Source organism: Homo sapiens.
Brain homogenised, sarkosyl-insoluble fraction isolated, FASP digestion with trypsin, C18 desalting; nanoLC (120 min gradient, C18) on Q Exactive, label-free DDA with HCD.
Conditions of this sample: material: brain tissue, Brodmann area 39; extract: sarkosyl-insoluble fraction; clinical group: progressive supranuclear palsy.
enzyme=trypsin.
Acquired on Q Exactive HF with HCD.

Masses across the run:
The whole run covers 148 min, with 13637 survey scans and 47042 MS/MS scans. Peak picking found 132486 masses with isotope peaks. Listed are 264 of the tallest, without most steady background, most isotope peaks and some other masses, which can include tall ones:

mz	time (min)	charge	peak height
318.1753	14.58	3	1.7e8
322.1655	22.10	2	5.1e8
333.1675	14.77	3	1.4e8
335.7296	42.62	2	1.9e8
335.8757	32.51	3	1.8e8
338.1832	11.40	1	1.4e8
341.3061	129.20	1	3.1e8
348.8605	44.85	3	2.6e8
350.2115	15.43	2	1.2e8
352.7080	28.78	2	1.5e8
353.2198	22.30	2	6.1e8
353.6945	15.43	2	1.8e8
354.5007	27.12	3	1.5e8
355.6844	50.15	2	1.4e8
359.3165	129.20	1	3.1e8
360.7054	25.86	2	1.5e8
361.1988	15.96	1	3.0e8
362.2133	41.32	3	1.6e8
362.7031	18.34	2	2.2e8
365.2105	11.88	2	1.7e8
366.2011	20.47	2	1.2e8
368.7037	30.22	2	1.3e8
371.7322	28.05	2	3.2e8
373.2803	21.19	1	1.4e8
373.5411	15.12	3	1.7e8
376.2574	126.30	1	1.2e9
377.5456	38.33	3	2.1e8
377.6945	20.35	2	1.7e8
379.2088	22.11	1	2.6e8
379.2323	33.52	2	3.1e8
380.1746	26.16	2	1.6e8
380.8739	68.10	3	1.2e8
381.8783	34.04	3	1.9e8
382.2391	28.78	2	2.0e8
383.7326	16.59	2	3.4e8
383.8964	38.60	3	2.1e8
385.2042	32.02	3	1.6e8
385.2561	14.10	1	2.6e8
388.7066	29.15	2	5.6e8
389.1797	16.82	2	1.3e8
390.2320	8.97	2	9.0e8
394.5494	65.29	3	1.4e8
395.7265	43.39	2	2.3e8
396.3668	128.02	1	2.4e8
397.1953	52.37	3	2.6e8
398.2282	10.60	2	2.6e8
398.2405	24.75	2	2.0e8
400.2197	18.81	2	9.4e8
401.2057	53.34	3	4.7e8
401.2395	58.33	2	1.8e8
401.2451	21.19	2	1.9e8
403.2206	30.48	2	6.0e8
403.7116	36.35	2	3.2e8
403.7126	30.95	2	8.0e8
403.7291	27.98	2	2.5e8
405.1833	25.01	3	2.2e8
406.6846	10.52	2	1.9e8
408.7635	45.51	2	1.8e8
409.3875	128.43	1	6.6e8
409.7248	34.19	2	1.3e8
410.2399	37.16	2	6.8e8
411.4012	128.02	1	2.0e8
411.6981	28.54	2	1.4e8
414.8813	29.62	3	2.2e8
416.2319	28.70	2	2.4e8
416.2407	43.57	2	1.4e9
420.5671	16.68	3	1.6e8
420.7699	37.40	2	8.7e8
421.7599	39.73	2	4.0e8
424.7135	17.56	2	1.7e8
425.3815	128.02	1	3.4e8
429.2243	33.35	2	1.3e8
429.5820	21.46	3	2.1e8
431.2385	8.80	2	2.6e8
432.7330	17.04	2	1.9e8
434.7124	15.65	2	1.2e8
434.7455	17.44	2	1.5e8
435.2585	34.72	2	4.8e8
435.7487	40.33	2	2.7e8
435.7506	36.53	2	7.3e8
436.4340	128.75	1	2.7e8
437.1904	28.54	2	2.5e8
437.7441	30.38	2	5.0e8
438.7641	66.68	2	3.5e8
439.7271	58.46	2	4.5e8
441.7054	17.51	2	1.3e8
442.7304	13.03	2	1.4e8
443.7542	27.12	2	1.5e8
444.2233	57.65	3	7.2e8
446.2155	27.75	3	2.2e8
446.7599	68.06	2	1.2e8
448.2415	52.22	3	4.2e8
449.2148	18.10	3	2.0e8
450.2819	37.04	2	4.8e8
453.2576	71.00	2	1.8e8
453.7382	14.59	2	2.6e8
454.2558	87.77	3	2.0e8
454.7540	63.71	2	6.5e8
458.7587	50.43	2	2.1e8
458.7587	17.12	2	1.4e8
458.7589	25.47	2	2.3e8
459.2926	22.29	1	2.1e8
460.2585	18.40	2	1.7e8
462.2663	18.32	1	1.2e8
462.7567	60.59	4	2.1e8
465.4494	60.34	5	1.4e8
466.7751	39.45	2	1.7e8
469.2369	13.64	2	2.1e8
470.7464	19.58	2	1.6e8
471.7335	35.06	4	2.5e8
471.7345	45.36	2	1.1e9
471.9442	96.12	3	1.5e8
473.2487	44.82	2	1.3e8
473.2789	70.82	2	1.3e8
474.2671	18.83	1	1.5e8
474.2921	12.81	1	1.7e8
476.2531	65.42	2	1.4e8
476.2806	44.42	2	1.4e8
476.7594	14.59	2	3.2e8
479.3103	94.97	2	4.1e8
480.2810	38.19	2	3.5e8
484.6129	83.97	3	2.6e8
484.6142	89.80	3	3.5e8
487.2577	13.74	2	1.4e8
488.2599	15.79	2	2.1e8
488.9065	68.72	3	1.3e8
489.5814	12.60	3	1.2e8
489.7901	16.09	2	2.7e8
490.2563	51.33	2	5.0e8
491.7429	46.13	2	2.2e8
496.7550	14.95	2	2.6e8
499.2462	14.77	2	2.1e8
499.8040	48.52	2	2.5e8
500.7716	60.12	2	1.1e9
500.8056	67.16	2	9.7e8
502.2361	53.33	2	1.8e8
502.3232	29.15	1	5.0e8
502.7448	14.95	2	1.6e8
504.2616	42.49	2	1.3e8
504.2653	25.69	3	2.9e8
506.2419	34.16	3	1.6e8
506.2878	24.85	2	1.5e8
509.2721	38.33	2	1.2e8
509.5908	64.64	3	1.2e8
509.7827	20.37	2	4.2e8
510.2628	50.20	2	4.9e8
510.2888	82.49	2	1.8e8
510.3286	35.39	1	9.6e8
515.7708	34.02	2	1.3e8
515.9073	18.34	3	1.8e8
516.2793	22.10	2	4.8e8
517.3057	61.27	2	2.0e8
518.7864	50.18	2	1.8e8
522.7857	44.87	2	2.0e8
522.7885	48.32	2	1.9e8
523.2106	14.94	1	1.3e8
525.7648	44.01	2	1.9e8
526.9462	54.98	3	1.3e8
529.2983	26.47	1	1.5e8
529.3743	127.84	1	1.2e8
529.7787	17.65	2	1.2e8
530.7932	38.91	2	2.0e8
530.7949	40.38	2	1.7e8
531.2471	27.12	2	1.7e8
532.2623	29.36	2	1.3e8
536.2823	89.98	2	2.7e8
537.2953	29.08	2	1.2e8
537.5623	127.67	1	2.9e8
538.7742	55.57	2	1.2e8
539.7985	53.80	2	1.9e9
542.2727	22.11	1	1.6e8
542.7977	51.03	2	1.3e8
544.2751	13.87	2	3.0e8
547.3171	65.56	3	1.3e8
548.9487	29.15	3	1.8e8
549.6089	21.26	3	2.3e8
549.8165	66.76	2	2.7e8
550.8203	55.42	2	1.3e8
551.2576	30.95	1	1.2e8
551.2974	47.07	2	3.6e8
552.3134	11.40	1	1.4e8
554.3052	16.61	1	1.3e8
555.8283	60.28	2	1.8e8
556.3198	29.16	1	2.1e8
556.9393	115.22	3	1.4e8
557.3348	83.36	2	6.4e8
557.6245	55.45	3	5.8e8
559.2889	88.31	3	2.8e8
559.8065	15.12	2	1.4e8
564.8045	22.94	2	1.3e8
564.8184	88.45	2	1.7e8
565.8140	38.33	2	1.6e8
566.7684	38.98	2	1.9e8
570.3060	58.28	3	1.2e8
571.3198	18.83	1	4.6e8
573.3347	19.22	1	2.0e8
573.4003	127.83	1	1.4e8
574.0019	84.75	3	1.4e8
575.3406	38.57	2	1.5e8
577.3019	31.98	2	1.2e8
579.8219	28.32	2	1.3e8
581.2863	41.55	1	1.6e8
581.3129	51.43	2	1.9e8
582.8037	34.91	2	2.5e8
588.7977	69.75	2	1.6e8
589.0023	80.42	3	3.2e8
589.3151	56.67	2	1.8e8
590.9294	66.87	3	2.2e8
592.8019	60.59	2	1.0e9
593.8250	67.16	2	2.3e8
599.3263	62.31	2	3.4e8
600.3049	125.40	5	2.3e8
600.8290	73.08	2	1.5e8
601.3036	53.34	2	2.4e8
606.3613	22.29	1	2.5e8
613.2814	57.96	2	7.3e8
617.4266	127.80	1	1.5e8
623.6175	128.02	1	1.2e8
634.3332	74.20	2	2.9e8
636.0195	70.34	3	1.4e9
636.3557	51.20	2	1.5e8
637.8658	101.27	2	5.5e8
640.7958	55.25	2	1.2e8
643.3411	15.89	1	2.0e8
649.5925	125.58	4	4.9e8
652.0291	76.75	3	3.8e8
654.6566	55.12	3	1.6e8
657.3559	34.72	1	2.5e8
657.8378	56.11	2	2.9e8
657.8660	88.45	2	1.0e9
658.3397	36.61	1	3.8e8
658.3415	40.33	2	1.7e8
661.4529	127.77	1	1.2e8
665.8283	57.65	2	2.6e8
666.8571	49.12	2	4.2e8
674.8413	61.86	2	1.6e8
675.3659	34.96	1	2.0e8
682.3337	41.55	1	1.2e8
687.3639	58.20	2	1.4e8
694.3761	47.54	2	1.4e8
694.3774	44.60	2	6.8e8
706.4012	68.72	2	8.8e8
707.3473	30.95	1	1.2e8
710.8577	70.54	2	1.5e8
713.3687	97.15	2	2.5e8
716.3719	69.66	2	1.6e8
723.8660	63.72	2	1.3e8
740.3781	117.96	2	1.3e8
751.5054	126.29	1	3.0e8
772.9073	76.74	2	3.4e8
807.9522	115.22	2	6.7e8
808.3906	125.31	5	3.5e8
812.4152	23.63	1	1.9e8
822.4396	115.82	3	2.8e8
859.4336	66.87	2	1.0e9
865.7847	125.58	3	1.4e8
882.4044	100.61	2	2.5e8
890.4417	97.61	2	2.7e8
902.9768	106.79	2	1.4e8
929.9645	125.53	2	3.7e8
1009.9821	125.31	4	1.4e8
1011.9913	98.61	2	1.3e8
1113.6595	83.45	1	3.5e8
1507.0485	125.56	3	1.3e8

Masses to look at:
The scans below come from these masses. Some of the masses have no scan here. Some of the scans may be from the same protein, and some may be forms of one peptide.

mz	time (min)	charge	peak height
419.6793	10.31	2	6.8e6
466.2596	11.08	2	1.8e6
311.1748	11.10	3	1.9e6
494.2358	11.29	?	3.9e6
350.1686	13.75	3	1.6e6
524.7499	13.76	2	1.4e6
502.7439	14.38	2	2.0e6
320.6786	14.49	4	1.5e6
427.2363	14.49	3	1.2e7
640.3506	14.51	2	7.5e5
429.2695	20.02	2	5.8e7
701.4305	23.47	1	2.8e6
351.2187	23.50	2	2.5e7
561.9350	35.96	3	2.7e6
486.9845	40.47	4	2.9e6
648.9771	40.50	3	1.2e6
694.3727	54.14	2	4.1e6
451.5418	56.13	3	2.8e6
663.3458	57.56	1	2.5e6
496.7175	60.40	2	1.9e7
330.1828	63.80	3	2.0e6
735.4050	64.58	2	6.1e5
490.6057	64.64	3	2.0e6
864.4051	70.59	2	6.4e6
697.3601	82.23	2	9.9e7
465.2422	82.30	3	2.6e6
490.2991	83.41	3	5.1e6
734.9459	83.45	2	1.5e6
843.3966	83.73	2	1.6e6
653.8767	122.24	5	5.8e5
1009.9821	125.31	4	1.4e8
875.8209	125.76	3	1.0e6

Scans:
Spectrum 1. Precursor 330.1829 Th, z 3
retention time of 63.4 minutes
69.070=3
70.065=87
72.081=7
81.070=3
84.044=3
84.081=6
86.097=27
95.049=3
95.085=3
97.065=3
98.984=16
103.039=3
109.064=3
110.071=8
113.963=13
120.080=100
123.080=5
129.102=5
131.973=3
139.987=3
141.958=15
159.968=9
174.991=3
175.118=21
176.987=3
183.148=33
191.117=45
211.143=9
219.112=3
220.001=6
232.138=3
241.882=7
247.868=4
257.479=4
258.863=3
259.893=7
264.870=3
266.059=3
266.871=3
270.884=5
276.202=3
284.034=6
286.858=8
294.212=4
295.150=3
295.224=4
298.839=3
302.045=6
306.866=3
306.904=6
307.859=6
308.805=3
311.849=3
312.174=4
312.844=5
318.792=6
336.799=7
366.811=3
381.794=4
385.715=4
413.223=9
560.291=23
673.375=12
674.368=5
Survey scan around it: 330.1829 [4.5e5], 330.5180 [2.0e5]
Labelled peaks: 175.12 [y1], 312.17 [y2], 413.22 [y3], 560.29 [y4], 673.38 [y5], 385.72 [y6++], 257.48 [y6+++], 219.11 [b2], 295.15 [y2-NH3], 191.12 [a2], 183.15 [internal PL-CO], 211.14 [internal PL], 70.07 [immonium P], 86.10 [immonium L/I], 110.07 [immonium H], 120.08 [immonium F]
Candidate: AFPLFTHR [high]
From: Probable aminopeptidase NPEPL1 (NPEPL1, Q8NDH3)

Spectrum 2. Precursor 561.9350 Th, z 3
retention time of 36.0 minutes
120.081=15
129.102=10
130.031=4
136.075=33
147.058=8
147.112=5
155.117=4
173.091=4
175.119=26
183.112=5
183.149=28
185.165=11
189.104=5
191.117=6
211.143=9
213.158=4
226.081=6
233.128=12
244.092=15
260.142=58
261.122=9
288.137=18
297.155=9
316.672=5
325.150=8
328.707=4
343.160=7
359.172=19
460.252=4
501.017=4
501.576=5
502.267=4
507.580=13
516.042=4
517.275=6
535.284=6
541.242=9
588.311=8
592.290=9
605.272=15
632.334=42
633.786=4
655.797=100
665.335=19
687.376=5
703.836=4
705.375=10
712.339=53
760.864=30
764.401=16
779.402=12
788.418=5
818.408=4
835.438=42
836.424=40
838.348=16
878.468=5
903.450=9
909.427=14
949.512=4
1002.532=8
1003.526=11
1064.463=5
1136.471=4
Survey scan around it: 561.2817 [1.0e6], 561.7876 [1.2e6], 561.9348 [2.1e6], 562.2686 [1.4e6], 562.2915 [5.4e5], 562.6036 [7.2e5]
Labelled peaks: 175.12 [y1], 838.35 [y7], 541.24 [y9++], 605.27 [y10++], 655.80 [y11++], 712.34 [y12++], 760.86 [y13++], 507.58 [y13+++], 261.12 [b2], 1064.46 [y9-NH3], 233.13 [a2], 136.08 [immonium Y]
Candidate: YPITQSRPGC[Propionamide]YGDR [high]
From: Neurocan core protein (NCAN, O14594)

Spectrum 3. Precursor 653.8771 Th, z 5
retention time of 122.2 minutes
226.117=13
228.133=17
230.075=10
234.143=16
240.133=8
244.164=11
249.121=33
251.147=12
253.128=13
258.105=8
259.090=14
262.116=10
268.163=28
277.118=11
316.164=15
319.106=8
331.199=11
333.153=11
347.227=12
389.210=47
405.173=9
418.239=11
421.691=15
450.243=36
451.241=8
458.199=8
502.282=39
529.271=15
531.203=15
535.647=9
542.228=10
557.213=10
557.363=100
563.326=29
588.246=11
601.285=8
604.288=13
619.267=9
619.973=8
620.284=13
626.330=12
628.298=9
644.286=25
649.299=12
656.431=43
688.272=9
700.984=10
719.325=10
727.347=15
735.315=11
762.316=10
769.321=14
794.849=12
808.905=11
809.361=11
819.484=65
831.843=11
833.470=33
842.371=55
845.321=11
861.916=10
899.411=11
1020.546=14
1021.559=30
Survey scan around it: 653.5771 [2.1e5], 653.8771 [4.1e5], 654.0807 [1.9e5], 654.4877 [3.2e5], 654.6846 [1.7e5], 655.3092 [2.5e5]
Labelled peaks: -
Candidate: unidentified

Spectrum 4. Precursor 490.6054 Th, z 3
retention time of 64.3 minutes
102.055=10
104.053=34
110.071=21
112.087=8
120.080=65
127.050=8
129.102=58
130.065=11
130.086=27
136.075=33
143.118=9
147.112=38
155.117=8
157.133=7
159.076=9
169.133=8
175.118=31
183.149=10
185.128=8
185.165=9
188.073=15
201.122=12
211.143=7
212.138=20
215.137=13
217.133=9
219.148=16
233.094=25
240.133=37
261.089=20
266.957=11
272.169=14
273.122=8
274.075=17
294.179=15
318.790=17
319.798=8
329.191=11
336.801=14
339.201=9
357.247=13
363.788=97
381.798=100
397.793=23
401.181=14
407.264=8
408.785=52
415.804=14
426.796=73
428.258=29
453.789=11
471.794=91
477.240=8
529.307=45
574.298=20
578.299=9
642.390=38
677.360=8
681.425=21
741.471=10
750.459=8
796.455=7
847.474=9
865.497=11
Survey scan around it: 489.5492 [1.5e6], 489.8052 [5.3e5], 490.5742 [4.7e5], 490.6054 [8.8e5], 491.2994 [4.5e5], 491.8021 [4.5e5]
Labelled peaks: 147.11 [y1], 357.25 [y3], 681.43 [y6], 796.46 [y7], 261.09 [b2], 129.10 [y1-H2O], 130.09 [y1-NH3], 233.09 [a2], 102.06 [immonium E], 104.05 [immonium M]
Candidate: MEIATKDPLNPIK [fairly high]
From: Inorganic pyrophosphatase (PPA1, Q15181)

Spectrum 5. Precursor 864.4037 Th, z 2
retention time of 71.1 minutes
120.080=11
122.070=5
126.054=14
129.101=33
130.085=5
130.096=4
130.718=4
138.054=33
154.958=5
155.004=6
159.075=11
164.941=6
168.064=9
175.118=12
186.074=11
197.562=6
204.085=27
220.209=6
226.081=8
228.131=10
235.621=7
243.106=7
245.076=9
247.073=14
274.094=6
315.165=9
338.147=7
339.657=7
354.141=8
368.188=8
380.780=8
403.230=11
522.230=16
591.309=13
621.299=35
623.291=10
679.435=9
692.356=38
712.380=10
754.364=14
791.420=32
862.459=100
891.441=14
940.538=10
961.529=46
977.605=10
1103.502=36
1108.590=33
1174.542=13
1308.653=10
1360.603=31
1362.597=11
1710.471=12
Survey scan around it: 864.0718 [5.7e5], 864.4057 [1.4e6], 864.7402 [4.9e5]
Labelled peaks: -
Candidate: unidentified

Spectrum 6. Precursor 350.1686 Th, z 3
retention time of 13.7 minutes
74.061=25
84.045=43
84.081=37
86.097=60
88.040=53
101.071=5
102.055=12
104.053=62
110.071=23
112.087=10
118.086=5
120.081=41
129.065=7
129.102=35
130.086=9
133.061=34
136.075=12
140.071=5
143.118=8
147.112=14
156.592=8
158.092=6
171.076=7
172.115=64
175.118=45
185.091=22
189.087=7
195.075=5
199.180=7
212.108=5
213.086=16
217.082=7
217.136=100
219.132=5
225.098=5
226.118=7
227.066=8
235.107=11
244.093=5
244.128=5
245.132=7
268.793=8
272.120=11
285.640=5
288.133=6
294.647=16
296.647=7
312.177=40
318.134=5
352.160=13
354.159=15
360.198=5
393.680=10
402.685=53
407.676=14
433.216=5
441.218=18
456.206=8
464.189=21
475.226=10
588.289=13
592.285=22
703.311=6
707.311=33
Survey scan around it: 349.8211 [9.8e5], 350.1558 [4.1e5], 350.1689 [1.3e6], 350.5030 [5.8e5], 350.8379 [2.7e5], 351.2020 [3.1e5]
Labelled peaks: 175.12 [y1], 464.19 [y3], 592.29 [y4], 296.65 [y4++], 707.31 [y5], 354.16 [y5++], 402.69 [y6++], 268.79 [y6+++], 245.13 [b2], 158.09 [y1-NH3], 288.13 [y4-NH3++], 393.68 [y6-H2O++], 217.14 [a2], 456.21 [internal PDKD], 84.08 [immonium K-NH3], 86.10 [immonium L/I], 88.04 [immonium D], 104.05 [immonium M], 112.09 [immonium R-NH3]
Candidate: MLPDKDC[Propionamide]R [fairly high]
From: Cofilin-1 (CFL1, P23528)

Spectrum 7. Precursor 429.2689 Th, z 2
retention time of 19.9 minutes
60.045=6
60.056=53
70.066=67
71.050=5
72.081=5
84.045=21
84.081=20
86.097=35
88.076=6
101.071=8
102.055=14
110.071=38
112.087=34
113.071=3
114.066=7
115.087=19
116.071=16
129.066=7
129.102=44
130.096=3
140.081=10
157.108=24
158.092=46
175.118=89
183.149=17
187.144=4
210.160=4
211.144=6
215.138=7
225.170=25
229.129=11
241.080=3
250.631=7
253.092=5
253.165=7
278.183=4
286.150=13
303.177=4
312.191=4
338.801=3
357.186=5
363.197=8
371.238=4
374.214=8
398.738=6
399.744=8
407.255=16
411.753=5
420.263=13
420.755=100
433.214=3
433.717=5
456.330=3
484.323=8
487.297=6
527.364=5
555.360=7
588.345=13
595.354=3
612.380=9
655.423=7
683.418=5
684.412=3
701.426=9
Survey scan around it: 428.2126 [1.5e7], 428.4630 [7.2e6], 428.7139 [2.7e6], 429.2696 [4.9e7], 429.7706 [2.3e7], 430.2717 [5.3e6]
Labelled peaks: 175.12 [y1], 303.18 [y3], 374.21 [y4], 487.30 [y5], 588.35 [y6], 701.43 [y7], 371.24 [b3], 484.32 [b4], 555.36 [b5], 278.18 [b5++], 612.38 [b6], 683.42 [b7], 157.11 [y1-H2O], 158.09 [y1-NH3], 229.13 [y2-NH3], 286.15 [y3-NH3], 357.19 [y4-NH3], 253.17 [b2-NH3], 595.35 [b6-NH3], 456.33 [a4], 527.36 [a5], 655.42 [a7], 420.26 [precursor-H2O++], 420.76 [precursor-NH3++], 101.07 [internal AG-CO], 129.07 [internal AG], 187.14 [internal LT-CO], 215.14 [internal LT], 86.10 [immonium L/I], 112.09 [immonium R-NH3]
Candidate: RLTLAGAR [high]
From: Neurocan core protein (NCAN, O14594)

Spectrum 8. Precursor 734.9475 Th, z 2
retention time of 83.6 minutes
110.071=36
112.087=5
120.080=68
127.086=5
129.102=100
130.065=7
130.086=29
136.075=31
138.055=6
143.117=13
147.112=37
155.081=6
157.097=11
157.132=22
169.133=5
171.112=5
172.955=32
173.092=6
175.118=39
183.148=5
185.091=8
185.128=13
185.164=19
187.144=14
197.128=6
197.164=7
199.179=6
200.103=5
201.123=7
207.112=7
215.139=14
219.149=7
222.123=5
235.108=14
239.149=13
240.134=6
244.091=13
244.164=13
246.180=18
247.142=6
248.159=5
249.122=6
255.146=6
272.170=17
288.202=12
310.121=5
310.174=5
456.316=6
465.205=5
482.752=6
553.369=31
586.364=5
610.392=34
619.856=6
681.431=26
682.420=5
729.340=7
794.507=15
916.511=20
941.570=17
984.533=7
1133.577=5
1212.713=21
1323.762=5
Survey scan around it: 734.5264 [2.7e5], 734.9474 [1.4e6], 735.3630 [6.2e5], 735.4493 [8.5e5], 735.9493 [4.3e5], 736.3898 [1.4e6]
Labelled peaks: 147.11 [y1], 246.18 [y2], 456.32 [y4], 553.37 [y5], 610.39 [y6], 681.43 [y7], 794.51 [y8], 941.57 [y9], 1212.71 [y12], 916.51 [b9], 129.10 [y1-H2O], 130.09 [y1-NH3], 1323.76 [y13-NH3], 239.15 [b2-H2O], 240.13 [b2-NH3], 120.08 [immonium F]
Candidate: KQGTIFLAGPPLVK [high]
From: Methylcrotonoyl-CoA carboxylase beta chain, mitochondrial (MCCC2, Q9HCC0)

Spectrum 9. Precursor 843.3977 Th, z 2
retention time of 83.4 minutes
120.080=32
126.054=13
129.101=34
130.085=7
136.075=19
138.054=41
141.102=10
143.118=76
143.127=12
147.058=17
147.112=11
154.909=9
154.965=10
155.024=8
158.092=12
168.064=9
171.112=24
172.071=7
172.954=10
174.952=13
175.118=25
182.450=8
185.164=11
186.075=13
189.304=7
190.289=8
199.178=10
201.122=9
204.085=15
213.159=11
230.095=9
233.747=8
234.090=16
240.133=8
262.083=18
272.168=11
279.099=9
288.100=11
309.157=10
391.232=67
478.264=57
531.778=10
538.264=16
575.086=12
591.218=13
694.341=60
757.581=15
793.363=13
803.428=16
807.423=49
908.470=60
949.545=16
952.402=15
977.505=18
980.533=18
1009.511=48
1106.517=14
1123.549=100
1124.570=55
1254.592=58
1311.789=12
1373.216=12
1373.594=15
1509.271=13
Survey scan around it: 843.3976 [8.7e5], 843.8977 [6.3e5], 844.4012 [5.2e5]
Labelled peaks: 147.11 [y1], 391.23 [y3], 478.26 [y4], 694.34 [y6], 807.42 [y7], 908.47 [y8], 1009.51 [y9], 1123.55 [y10], 1254.59 [y11], 171.11 [b2], 129.10 [y1-H2O], 130.09 [y1-NH3], 1106.52 [y10-NH3], 240.13 [b3-H2O], 143.12 [a2], 201.12 [internal IS], 234.09 [internal SC[Propionamide]-CO], 262.08 [internal SC[Propionamide]], 120.08 [immonium F]
Candidate: GISC[Propionamide]MNTTLSESPFK [high]
From: Inorganic pyrophosphatase (PPA1, Q15181)

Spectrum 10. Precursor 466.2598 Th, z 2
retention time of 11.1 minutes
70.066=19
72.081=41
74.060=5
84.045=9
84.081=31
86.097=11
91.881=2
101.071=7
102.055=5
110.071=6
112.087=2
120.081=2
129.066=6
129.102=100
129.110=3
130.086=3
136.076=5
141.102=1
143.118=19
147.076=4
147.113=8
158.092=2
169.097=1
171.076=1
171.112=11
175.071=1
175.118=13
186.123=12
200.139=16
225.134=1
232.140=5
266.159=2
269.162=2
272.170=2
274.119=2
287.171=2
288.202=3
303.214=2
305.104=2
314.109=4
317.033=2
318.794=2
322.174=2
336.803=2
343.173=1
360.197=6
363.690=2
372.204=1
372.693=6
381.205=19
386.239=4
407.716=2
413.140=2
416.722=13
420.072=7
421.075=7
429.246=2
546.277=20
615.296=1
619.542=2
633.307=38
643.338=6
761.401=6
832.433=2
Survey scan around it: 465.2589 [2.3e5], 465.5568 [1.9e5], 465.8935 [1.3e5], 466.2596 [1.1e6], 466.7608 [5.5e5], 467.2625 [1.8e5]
Labelled peaks: 175.12 [y1], 232.14 [y2], 360.20 [y3], 546.28 [y4], 633.31 [y5], 761.40 [y6], 381.21 [y6++], 832.43 [y7], 416.72 [y7++], 171.11 [b2], 386.24 [b4], 158.09 [y1-NH3], 343.17 [y3-NH3], 615.30 [y5-H2O], 372.69 [y6-NH3++], 407.72 [y7-H2O++], 143.12 [a2], 269.16 [internal AKS-H2O], 287.17 [internal AKS], 72.08 [immonium V], 84.05 [immonium Q-NH3], 84.08 [immonium K-NH3], 101.07 [immonium Q], 112.09 [immonium R-NH3]
Candidate: VAKSWQGR [high]
From: Neurocan core protein (NCAN, O14594)

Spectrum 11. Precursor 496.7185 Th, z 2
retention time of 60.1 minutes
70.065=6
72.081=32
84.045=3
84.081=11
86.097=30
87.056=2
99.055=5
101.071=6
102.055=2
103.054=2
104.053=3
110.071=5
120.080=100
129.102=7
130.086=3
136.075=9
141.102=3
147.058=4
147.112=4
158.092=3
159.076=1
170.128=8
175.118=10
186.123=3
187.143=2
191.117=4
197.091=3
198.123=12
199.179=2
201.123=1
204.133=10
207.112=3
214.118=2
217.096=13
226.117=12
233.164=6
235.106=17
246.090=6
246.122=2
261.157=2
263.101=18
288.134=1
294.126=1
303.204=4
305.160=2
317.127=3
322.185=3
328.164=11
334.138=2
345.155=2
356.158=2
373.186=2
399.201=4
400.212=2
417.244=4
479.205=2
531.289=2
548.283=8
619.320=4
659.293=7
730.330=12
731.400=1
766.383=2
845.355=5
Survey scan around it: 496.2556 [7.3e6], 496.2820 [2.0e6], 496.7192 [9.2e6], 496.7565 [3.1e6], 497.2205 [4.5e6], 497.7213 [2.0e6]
Labelled peaks: 175.12 [y1], 322.19 [y2], 659.29 [y4], 730.33 [y5], 845.36 [y6], 263.10 [b2], 334.14 [b3], 158.09 [y1-NH3], 305.16 [y2-NH3], 479.21 [y3-NH3], 235.11 [a2], 120.08 [immonium F], 136.08 [immonium Y]
Candidate: FDAYC[Propionamide]FR [high]
From: Neurocan core protein (NCAN, O14594)

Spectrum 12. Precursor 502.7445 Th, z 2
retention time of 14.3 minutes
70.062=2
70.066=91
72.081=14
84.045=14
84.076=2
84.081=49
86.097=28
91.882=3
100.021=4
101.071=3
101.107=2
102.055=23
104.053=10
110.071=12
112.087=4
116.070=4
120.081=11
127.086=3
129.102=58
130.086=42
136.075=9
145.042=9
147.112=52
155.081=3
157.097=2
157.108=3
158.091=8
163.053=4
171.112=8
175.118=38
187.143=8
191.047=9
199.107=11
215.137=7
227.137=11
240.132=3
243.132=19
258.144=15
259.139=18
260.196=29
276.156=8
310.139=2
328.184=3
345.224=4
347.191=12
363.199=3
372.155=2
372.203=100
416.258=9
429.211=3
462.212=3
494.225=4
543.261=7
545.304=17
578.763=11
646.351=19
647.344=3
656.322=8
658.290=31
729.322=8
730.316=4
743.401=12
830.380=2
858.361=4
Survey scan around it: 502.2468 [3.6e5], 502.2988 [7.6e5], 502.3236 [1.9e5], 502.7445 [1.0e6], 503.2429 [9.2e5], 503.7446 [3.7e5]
Labelled peaks: 147.11 [y1], 276.16 [y2], 347.19 [y3], 462.21 [y4], 543.26 [b4], 658.29 [b5], 729.32 [b6], 858.36 [b7], 129.10 [y1-H2O], 130.09 [y1-NH3], 258.14 [y2-H2O], 830.38 [y7-H2O], 494.23 [precursor-NH3++], 84.05 [immonium E-H2O], 84.08 [immonium K-NH3], 101.11 [immonium K], 102.06 [immonium E], 112.09 [immonium R-NH3]
Candidate: RAWEDAEK [high]
From: Neurocan core protein (NCAN, O14594)
Apparently also in the isolation window: C[Propionamide]SPTEAAVR, charge 2, m/z 502.74; its peaks: 175.12 [y1], 345.22 [y3], 416.26 [y4], 545.30 [y5], 743.40 [y7]

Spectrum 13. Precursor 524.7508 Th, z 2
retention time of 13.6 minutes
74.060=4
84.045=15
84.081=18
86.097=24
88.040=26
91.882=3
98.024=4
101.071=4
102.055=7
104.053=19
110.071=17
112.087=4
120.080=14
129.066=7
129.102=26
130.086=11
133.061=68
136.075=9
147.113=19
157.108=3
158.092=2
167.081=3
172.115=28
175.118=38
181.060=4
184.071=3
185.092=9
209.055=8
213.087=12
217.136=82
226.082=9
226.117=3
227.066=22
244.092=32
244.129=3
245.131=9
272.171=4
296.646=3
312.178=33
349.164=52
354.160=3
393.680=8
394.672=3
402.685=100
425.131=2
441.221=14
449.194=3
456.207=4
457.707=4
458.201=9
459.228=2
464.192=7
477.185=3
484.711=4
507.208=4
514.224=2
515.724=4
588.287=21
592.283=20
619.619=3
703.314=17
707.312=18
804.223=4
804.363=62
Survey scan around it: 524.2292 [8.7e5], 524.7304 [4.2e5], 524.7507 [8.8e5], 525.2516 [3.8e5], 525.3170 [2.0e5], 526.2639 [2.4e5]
Same neutral mass as scan 6, at another charge and at about the same time. Shared peaks include that scan's b2, y1, y3, y4, y4++, y5, y5++ and y6++.
Labelled peaks: 175.12 [y1], 349.16 [y2], 464.19 [y3], 592.28 [y4], 296.65 [y4++], 707.31 [y5], 354.16 [y5++], 804.36 [y6], 402.69 [y6++], 459.23 [y7++], 245.13 [b2], 157.11 [y1-H2O], 158.09 [y1-NH3], 393.68 [y6-H2O++], 217.14 [a2], 185.09 [internal PD-CO], 213.09 [internal PD], 244.13 [internal DK], 456.21 [internal PDKD], 84.08 [immonium K-NH3], 86.10 [immonium L/I], 88.04 [immonium D], 104.05 [immonium M], 112.09 [immonium R-NH3]
Candidate: MLPDKDC[Propionamide]R [high]
From: Cofilin-1 (CFL1, P23528)

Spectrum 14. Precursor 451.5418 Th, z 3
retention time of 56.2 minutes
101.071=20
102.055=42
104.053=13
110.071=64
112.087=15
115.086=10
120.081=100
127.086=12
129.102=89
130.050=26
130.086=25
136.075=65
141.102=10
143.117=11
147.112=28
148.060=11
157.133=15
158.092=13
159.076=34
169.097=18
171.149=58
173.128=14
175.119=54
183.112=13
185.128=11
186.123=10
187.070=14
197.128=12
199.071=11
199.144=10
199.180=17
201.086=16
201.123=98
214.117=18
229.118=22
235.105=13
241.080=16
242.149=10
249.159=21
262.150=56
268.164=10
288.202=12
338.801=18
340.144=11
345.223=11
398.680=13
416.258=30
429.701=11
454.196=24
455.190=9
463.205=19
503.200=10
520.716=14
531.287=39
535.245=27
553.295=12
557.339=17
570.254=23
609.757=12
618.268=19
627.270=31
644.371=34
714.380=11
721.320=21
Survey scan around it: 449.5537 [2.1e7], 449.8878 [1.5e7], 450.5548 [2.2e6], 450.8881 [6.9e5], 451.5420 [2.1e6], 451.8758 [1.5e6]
Labelled peaks: 175.12 [y1], 345.22 [y3], 416.26 [y4], 398.68 [y8++], 463.21 [y9++], 520.72 [y10++], 570.25 [y11++], 627.27 [y12++], 214.12 [b2], 158.09 [y1-NH3], 340.14 [y7-H2O++], 454.20 [y9-H2O++], 618.27 [y12-H2O++], 186.12 [a2], 102.06 [immonium E], 112.09 [immonium R-NH3]
Candidate: VNVDEVGGEALGR with a calcium ion in place of two protons (+37.947 Da) (unlocalised) [fairly high]
From: Hemoglobin subunit beta (HBB, P68871) (or a close relative)

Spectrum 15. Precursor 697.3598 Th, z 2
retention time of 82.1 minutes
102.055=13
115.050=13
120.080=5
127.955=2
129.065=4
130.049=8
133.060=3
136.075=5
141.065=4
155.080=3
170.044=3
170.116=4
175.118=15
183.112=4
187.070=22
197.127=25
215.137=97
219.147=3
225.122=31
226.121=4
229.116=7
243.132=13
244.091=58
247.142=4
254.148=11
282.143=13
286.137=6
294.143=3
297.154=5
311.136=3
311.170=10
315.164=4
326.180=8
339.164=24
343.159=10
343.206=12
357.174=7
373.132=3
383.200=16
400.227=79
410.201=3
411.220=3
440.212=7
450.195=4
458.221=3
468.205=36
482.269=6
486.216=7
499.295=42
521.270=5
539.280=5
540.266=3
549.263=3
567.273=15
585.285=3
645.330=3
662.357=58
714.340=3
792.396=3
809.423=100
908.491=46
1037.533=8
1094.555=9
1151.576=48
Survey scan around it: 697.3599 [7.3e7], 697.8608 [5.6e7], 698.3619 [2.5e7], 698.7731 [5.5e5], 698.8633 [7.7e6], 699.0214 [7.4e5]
Labelled peaks: 175.12 [y1], 343.21 [y3], 400.23 [y4], 499.30 [y5], 662.36 [y6], 809.42 [y7], 908.49 [y8], 1037.53 [y9], 1094.56 [y10], 1151.58 [y11], 243.13 [b2], 357.17 [b4], 486.22 [b5], 585.29 [b6], 326.18 [y3-NH3], 383.20 [y4-NH3], 482.27 [y5-NH3], 645.33 [y6-NH3], 792.40 [y7-NH3], 225.12 [b2-H2O], 282.14 [b3-H2O], 339.16 [b4-H2O], 468.21 [b5-H2O], 567.27 [b6-H2O], 714.34 [b7-H2O], 102.06 [a1], 215.14 [a2], 458.22 [a5], 115.05 [internal GG], 155.08 [internal GP], 187.07 [internal GE], 219.15 [internal VF-CO], 229.12 [internal EV], 244.09 [internal GGE], 247.14 [internal VF], 254.15 [internal VGP], 286.14 [internal GEV], 311.14 [internal FY], 343.16 [internal GGEV], 410.20 [internal VFY], 120.08 [immonium F], 136.08 [immonium Y]
Candidate: ELGGEVFYVGPAR [high]
From: Neurocan core protein (NCAN, O14594)

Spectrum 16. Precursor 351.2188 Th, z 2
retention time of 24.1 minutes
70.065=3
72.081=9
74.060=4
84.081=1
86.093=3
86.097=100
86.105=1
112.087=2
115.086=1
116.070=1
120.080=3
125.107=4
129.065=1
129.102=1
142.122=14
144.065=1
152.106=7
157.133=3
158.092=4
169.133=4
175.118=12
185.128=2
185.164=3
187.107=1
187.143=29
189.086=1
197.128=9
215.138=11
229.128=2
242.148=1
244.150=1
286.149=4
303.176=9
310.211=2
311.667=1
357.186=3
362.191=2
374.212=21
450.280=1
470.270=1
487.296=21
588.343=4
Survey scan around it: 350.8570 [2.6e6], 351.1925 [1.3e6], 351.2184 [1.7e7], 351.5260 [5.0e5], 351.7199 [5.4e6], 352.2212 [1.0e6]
Compared with scan 7, this peptide measures about 156.10 Da lighter. The peaks in common include scan 7's y1, y3, y4, y5 and y6. Moved by the same mass: scan 7's b3 to 215.14 (b2 here).
Labelled peaks: 175.12 [y1], 303.18 [y3], 374.21 [y4], 487.30 [y5], 244.15 [y5++], 588.34 [y6], 215.14 [b2], 158.09 [y1-NH3], 229.13 [y2-NH3], 286.15 [y3-NH3], 357.19 [y4-NH3], 470.27 [y5-NH3], 197.13 [b2-H2O], 310.21 [b3-H2O], 187.14 [a2], 129.07 [internal AG], 157.13 [internal LA-CO], 185.13 [internal LA], 242.15 [internal LAG], 74.06 [immonium T], 86.10 [immonium L/I], 112.09 [immonium R-NH3]
Candidate: LTLAGAR [high]
From: Neurocan core protein (NCAN, O14594)

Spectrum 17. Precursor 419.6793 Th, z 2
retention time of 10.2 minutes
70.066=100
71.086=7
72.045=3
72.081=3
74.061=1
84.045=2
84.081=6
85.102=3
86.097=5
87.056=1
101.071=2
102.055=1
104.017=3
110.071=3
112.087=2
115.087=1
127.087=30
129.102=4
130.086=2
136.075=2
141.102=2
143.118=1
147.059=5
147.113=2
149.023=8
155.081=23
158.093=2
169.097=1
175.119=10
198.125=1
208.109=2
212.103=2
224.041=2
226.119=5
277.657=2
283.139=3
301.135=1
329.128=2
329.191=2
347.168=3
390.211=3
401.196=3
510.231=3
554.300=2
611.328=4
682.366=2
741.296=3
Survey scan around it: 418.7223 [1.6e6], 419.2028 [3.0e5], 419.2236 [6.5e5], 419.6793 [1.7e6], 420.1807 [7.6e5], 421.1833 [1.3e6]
Labelled peaks: 175.12 [y1], 347.17 [y3], 510.23 [y4], 741.30 [y6], 155.08 [b2], 329.13 [b3], 158.09 [y1-NH3], 127.09 [a2], 301.14 [a3], 70.07 [immonium P], 112.09 [immonium R-NH3], 136.08 [immonium Y]
Candidate: PGC[Propionamide]YGDR [fairly high]
From: Neurocan core protein (NCAN, O14594)

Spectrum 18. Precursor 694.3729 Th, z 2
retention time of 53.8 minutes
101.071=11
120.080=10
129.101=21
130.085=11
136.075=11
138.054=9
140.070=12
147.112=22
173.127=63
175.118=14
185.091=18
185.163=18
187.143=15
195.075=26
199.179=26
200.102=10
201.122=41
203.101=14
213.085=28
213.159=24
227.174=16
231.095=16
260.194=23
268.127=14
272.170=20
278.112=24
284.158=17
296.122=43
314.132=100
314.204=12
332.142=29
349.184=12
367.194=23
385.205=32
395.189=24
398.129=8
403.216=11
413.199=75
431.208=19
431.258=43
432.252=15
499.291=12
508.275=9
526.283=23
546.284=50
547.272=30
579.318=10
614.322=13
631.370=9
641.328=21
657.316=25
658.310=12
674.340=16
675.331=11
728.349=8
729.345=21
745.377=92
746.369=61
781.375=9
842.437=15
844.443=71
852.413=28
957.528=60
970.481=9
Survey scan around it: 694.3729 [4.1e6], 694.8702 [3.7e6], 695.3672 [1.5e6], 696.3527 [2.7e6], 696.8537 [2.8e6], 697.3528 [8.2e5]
Labelled peaks: 175.12 [y1], 844.44 [y7], 957.53 [y8], 431.21 [b4], 413.20 [b4-H2O], 526.28 [b5-H2O], 403.22 [a4], 120.08 [immonium F]
Candidate: EITSLKEHFGAR [fairly high]
From: CAP-Gly domain-containing linker protein 1 (CLIP1, P30622)

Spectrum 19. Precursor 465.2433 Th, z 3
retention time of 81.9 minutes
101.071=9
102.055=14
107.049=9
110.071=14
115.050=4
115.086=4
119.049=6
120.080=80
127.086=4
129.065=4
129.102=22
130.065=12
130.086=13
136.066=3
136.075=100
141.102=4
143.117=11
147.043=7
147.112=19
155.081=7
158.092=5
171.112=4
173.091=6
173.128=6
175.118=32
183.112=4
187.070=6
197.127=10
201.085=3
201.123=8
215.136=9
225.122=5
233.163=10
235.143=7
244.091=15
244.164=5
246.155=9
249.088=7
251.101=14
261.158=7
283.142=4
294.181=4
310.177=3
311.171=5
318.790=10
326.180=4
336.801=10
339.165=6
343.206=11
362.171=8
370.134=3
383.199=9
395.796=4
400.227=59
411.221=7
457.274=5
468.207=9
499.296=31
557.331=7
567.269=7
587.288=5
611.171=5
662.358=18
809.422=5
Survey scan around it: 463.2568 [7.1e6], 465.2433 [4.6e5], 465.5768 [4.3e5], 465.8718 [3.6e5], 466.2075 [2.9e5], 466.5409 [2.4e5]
Same neutral mass as scan 15, in a different charge state and at about the same time. The peaks in common include that scan's y1, y3, y4, y5, y6 and y7.
Labelled peaks: 175.12 [y1], 246.16 [y2], 343.21 [y3], 400.23 [y4], 499.30 [y5], 662.36 [y6], 809.42 [y7], 158.09 [y1-NH3], 326.18 [y3-NH3], 383.20 [y4-NH3], 225.12 [b2-H2O], 339.17 [b4-H2O], 468.21 [b5-H2O], 567.27 [b6-H2O], 102.06 [a1], 215.14 [a2], 115.05 [internal GG], 127.09 [internal GP-CO], 143.12 [internal LG-CO], 155.08 [internal GP], 171.11 [internal LG], 187.07 [internal GE], 244.09 [internal GGE], 120.08 [immonium F], 136.08 [immonium Y]
Candidate: ELGGEVFYVGPAR [high]
From: Neurocan core protein (NCAN, O14594)

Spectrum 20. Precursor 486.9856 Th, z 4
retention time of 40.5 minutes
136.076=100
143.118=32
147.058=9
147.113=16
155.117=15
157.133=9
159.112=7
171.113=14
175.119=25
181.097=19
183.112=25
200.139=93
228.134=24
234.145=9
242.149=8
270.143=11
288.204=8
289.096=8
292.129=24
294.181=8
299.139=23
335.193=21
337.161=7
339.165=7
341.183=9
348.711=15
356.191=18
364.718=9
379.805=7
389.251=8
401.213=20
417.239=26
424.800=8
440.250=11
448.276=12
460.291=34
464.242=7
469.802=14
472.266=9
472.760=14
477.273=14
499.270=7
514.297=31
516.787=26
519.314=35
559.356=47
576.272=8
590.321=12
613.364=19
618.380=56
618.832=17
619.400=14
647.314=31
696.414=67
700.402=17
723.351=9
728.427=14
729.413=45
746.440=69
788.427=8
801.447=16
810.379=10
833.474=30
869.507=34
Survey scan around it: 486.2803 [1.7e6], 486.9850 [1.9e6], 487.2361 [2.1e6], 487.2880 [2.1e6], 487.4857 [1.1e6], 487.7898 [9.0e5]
Labelled peaks: 175.12 [y1], 288.20 [y2], 389.25 [y3], 460.29 [y4], 559.36 [y5], 696.41 [y6], 348.71 [y6++], 833.47 [y7], 417.24 [y7++], 516.79 [y9++], 590.32 [y10++], 618.83 [y11++], 292.13 [b2], 472.27 [y8-H2O++], 472.76 [y8-NH3++], 337.16 [internal AQH], 136.08 [immonium Y]
Candidate: YQC[Propionamide]NEGFAQHHVATIR [high]
From: Neurocan core protein (NCAN, O14594)
Apparently also in the isolation window: NLQVALTSK, charge 2, m/z 487.29; its peaks: 147.11 [y1], 228.13 [b2], 234.15 [y2], 335.19 [y3], 356.19 [b3], 448.28 [y4], 519.31 [y5], 618.38 [y6], 746.44 [y7]

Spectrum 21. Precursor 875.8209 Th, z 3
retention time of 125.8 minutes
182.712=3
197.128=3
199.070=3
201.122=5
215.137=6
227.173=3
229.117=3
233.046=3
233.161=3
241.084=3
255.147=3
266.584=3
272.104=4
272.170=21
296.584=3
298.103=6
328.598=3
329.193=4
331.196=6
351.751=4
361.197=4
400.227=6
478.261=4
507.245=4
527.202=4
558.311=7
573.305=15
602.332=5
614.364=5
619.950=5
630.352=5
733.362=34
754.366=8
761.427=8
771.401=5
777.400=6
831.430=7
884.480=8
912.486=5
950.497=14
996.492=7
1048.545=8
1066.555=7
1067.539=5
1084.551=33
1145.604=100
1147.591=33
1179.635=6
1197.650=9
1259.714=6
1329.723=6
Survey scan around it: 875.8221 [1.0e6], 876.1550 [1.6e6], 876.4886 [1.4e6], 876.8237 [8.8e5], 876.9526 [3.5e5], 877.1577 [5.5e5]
Labelled peaks: 272.17 [y2], 400.23 [y3], 614.36 [y5], 761.43 [y6], 1048.55 [y8], 1145.60 [y9], 573.31 [y9++], 1329.72 [y11], 771.40 [b9], 884.48 [b10], 1084.55 [b12], 1197.65 [b13], 255.15 [y2-NH3], 754.37 [b9-NH3], 1066.56 [b12-H2O], 1067.54 [b12-NH3], 1179.64 [b13-H2O], 197.13 [internal TL-H2O], 215.14 [internal TL], 272.10 [internal PC[Propionamide]]
Candidate: LGSGSVQAALAELVALPC[Propionamide]LFTLQPR [fairly high]
From: Neurocan core protein (NCAN, O14594)

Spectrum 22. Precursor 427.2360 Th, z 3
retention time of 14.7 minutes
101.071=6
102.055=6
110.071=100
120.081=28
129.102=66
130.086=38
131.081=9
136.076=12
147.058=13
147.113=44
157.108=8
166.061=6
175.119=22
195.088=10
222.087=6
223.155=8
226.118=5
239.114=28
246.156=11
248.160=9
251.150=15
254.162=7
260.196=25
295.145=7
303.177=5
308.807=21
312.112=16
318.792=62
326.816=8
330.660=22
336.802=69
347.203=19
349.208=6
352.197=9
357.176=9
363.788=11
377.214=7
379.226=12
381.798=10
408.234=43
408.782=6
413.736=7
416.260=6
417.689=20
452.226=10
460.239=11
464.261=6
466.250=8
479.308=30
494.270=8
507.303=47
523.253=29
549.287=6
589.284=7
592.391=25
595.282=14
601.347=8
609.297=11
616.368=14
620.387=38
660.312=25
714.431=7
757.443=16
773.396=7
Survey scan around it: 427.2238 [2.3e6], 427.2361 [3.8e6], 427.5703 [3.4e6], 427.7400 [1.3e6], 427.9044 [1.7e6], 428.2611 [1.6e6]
Labelled peaks: 147.11 [y1], 248.16 [y2], 349.21 [y3], 523.25 [y4], 660.31 [y5], 330.66 [y5++], 773.40 [y6], 254.16 [b2], 408.23 [b4], 507.30 [b5], 620.39 [b6], 757.44 [b7], 379.23 [b7++], 466.25 [b8++], 129.10 [y1-H2O], 130.09 [y1-NH3], 479.31 [a5], 592.39 [a6], 601.35 [internal PPGVLH], 110.07 [immonium H]
Candidate: RPPGVLHC[Propionamide]TTK [high]
From: 2',3'-cyclic-nucleotide 3'-phosphodiesterase (CNP, P09543)

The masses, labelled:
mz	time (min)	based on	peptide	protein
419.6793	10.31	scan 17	PGC[Propionamide]YGDR	NCAN
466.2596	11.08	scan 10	VAKSWQGR	NCAN
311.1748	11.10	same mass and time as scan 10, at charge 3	VAKSWQGR	NCAN
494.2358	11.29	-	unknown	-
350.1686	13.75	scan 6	MLPDKDC[Propionamide]R	CFL1
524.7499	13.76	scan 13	MLPDKDC[Propionamide]R	CFL1
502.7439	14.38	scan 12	RAWEDAEK	NCAN
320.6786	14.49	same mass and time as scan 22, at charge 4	RPPGVLHC[Propionamide]TTK	CNP
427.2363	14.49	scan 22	RPPGVLHC[Propionamide]TTK	CNP
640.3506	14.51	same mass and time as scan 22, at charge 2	RPPGVLHC[Propionamide]TTK	CNP
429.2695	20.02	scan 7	RLTLAGAR	NCAN
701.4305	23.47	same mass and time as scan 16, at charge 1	LTLAGAR	NCAN
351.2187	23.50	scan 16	LTLAGAR	NCAN
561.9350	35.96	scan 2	YPITQSRPGC[Propionamide]YGDR	NCAN
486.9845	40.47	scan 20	YQC[Propionamide]NEGFAQHHVATIR	NCAN
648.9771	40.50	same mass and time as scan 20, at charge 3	YQC[Propionamide]NEGFAQHHVATIR	NCAN
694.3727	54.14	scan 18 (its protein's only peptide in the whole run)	EITSLKEHFGAR	CLIP1 (rests on one peptide)
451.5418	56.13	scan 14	VNVDEVGGEALGR, carrying a calcium ion in place of two protons (+37.947 Da) at an undetermined site	HBB (or a close relative)
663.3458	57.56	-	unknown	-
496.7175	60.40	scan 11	FDAYC[Propionamide]FR	NCAN
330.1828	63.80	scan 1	AFPLFTHR	NPEPL1
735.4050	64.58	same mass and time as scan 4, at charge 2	MEIATKDPLNPIK	PPA1
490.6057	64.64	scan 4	MEIATKDPLNPIK	PPA1
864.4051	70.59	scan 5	unknown	-
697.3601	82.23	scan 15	ELGGEVFYVGPAR	NCAN
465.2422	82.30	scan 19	ELGGEVFYVGPAR	NCAN
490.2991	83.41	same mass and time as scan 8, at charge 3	KQGTIFLAGPPLVK	MCCC2
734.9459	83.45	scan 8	KQGTIFLAGPPLVK	MCCC2
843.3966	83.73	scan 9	GISC[Propionamide]MNTTLSESPFK	PPA1
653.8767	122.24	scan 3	unknown	-
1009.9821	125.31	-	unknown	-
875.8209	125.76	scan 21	LGSGSVQAALAELVALPC[Propionamide]LFTLQPR	NCAN

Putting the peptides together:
- Scans 2, 7, 10, 11, 12, 15, 16, 17, 19, 20 and 21: 10 peptides of Neurocan core protein (NCAN, O14594). These scans cover residues 42-66, 103-110, 218-231, 257-277, 351-357, 1107-1114 and 1242-1257 of its 1321 residues.
- Scans 4 and 9: 2 peptides of Inorganic pyrophosphatase (PPA1, Q15181). These scans cover residues 58-70 and 239-253 of its 289 residues.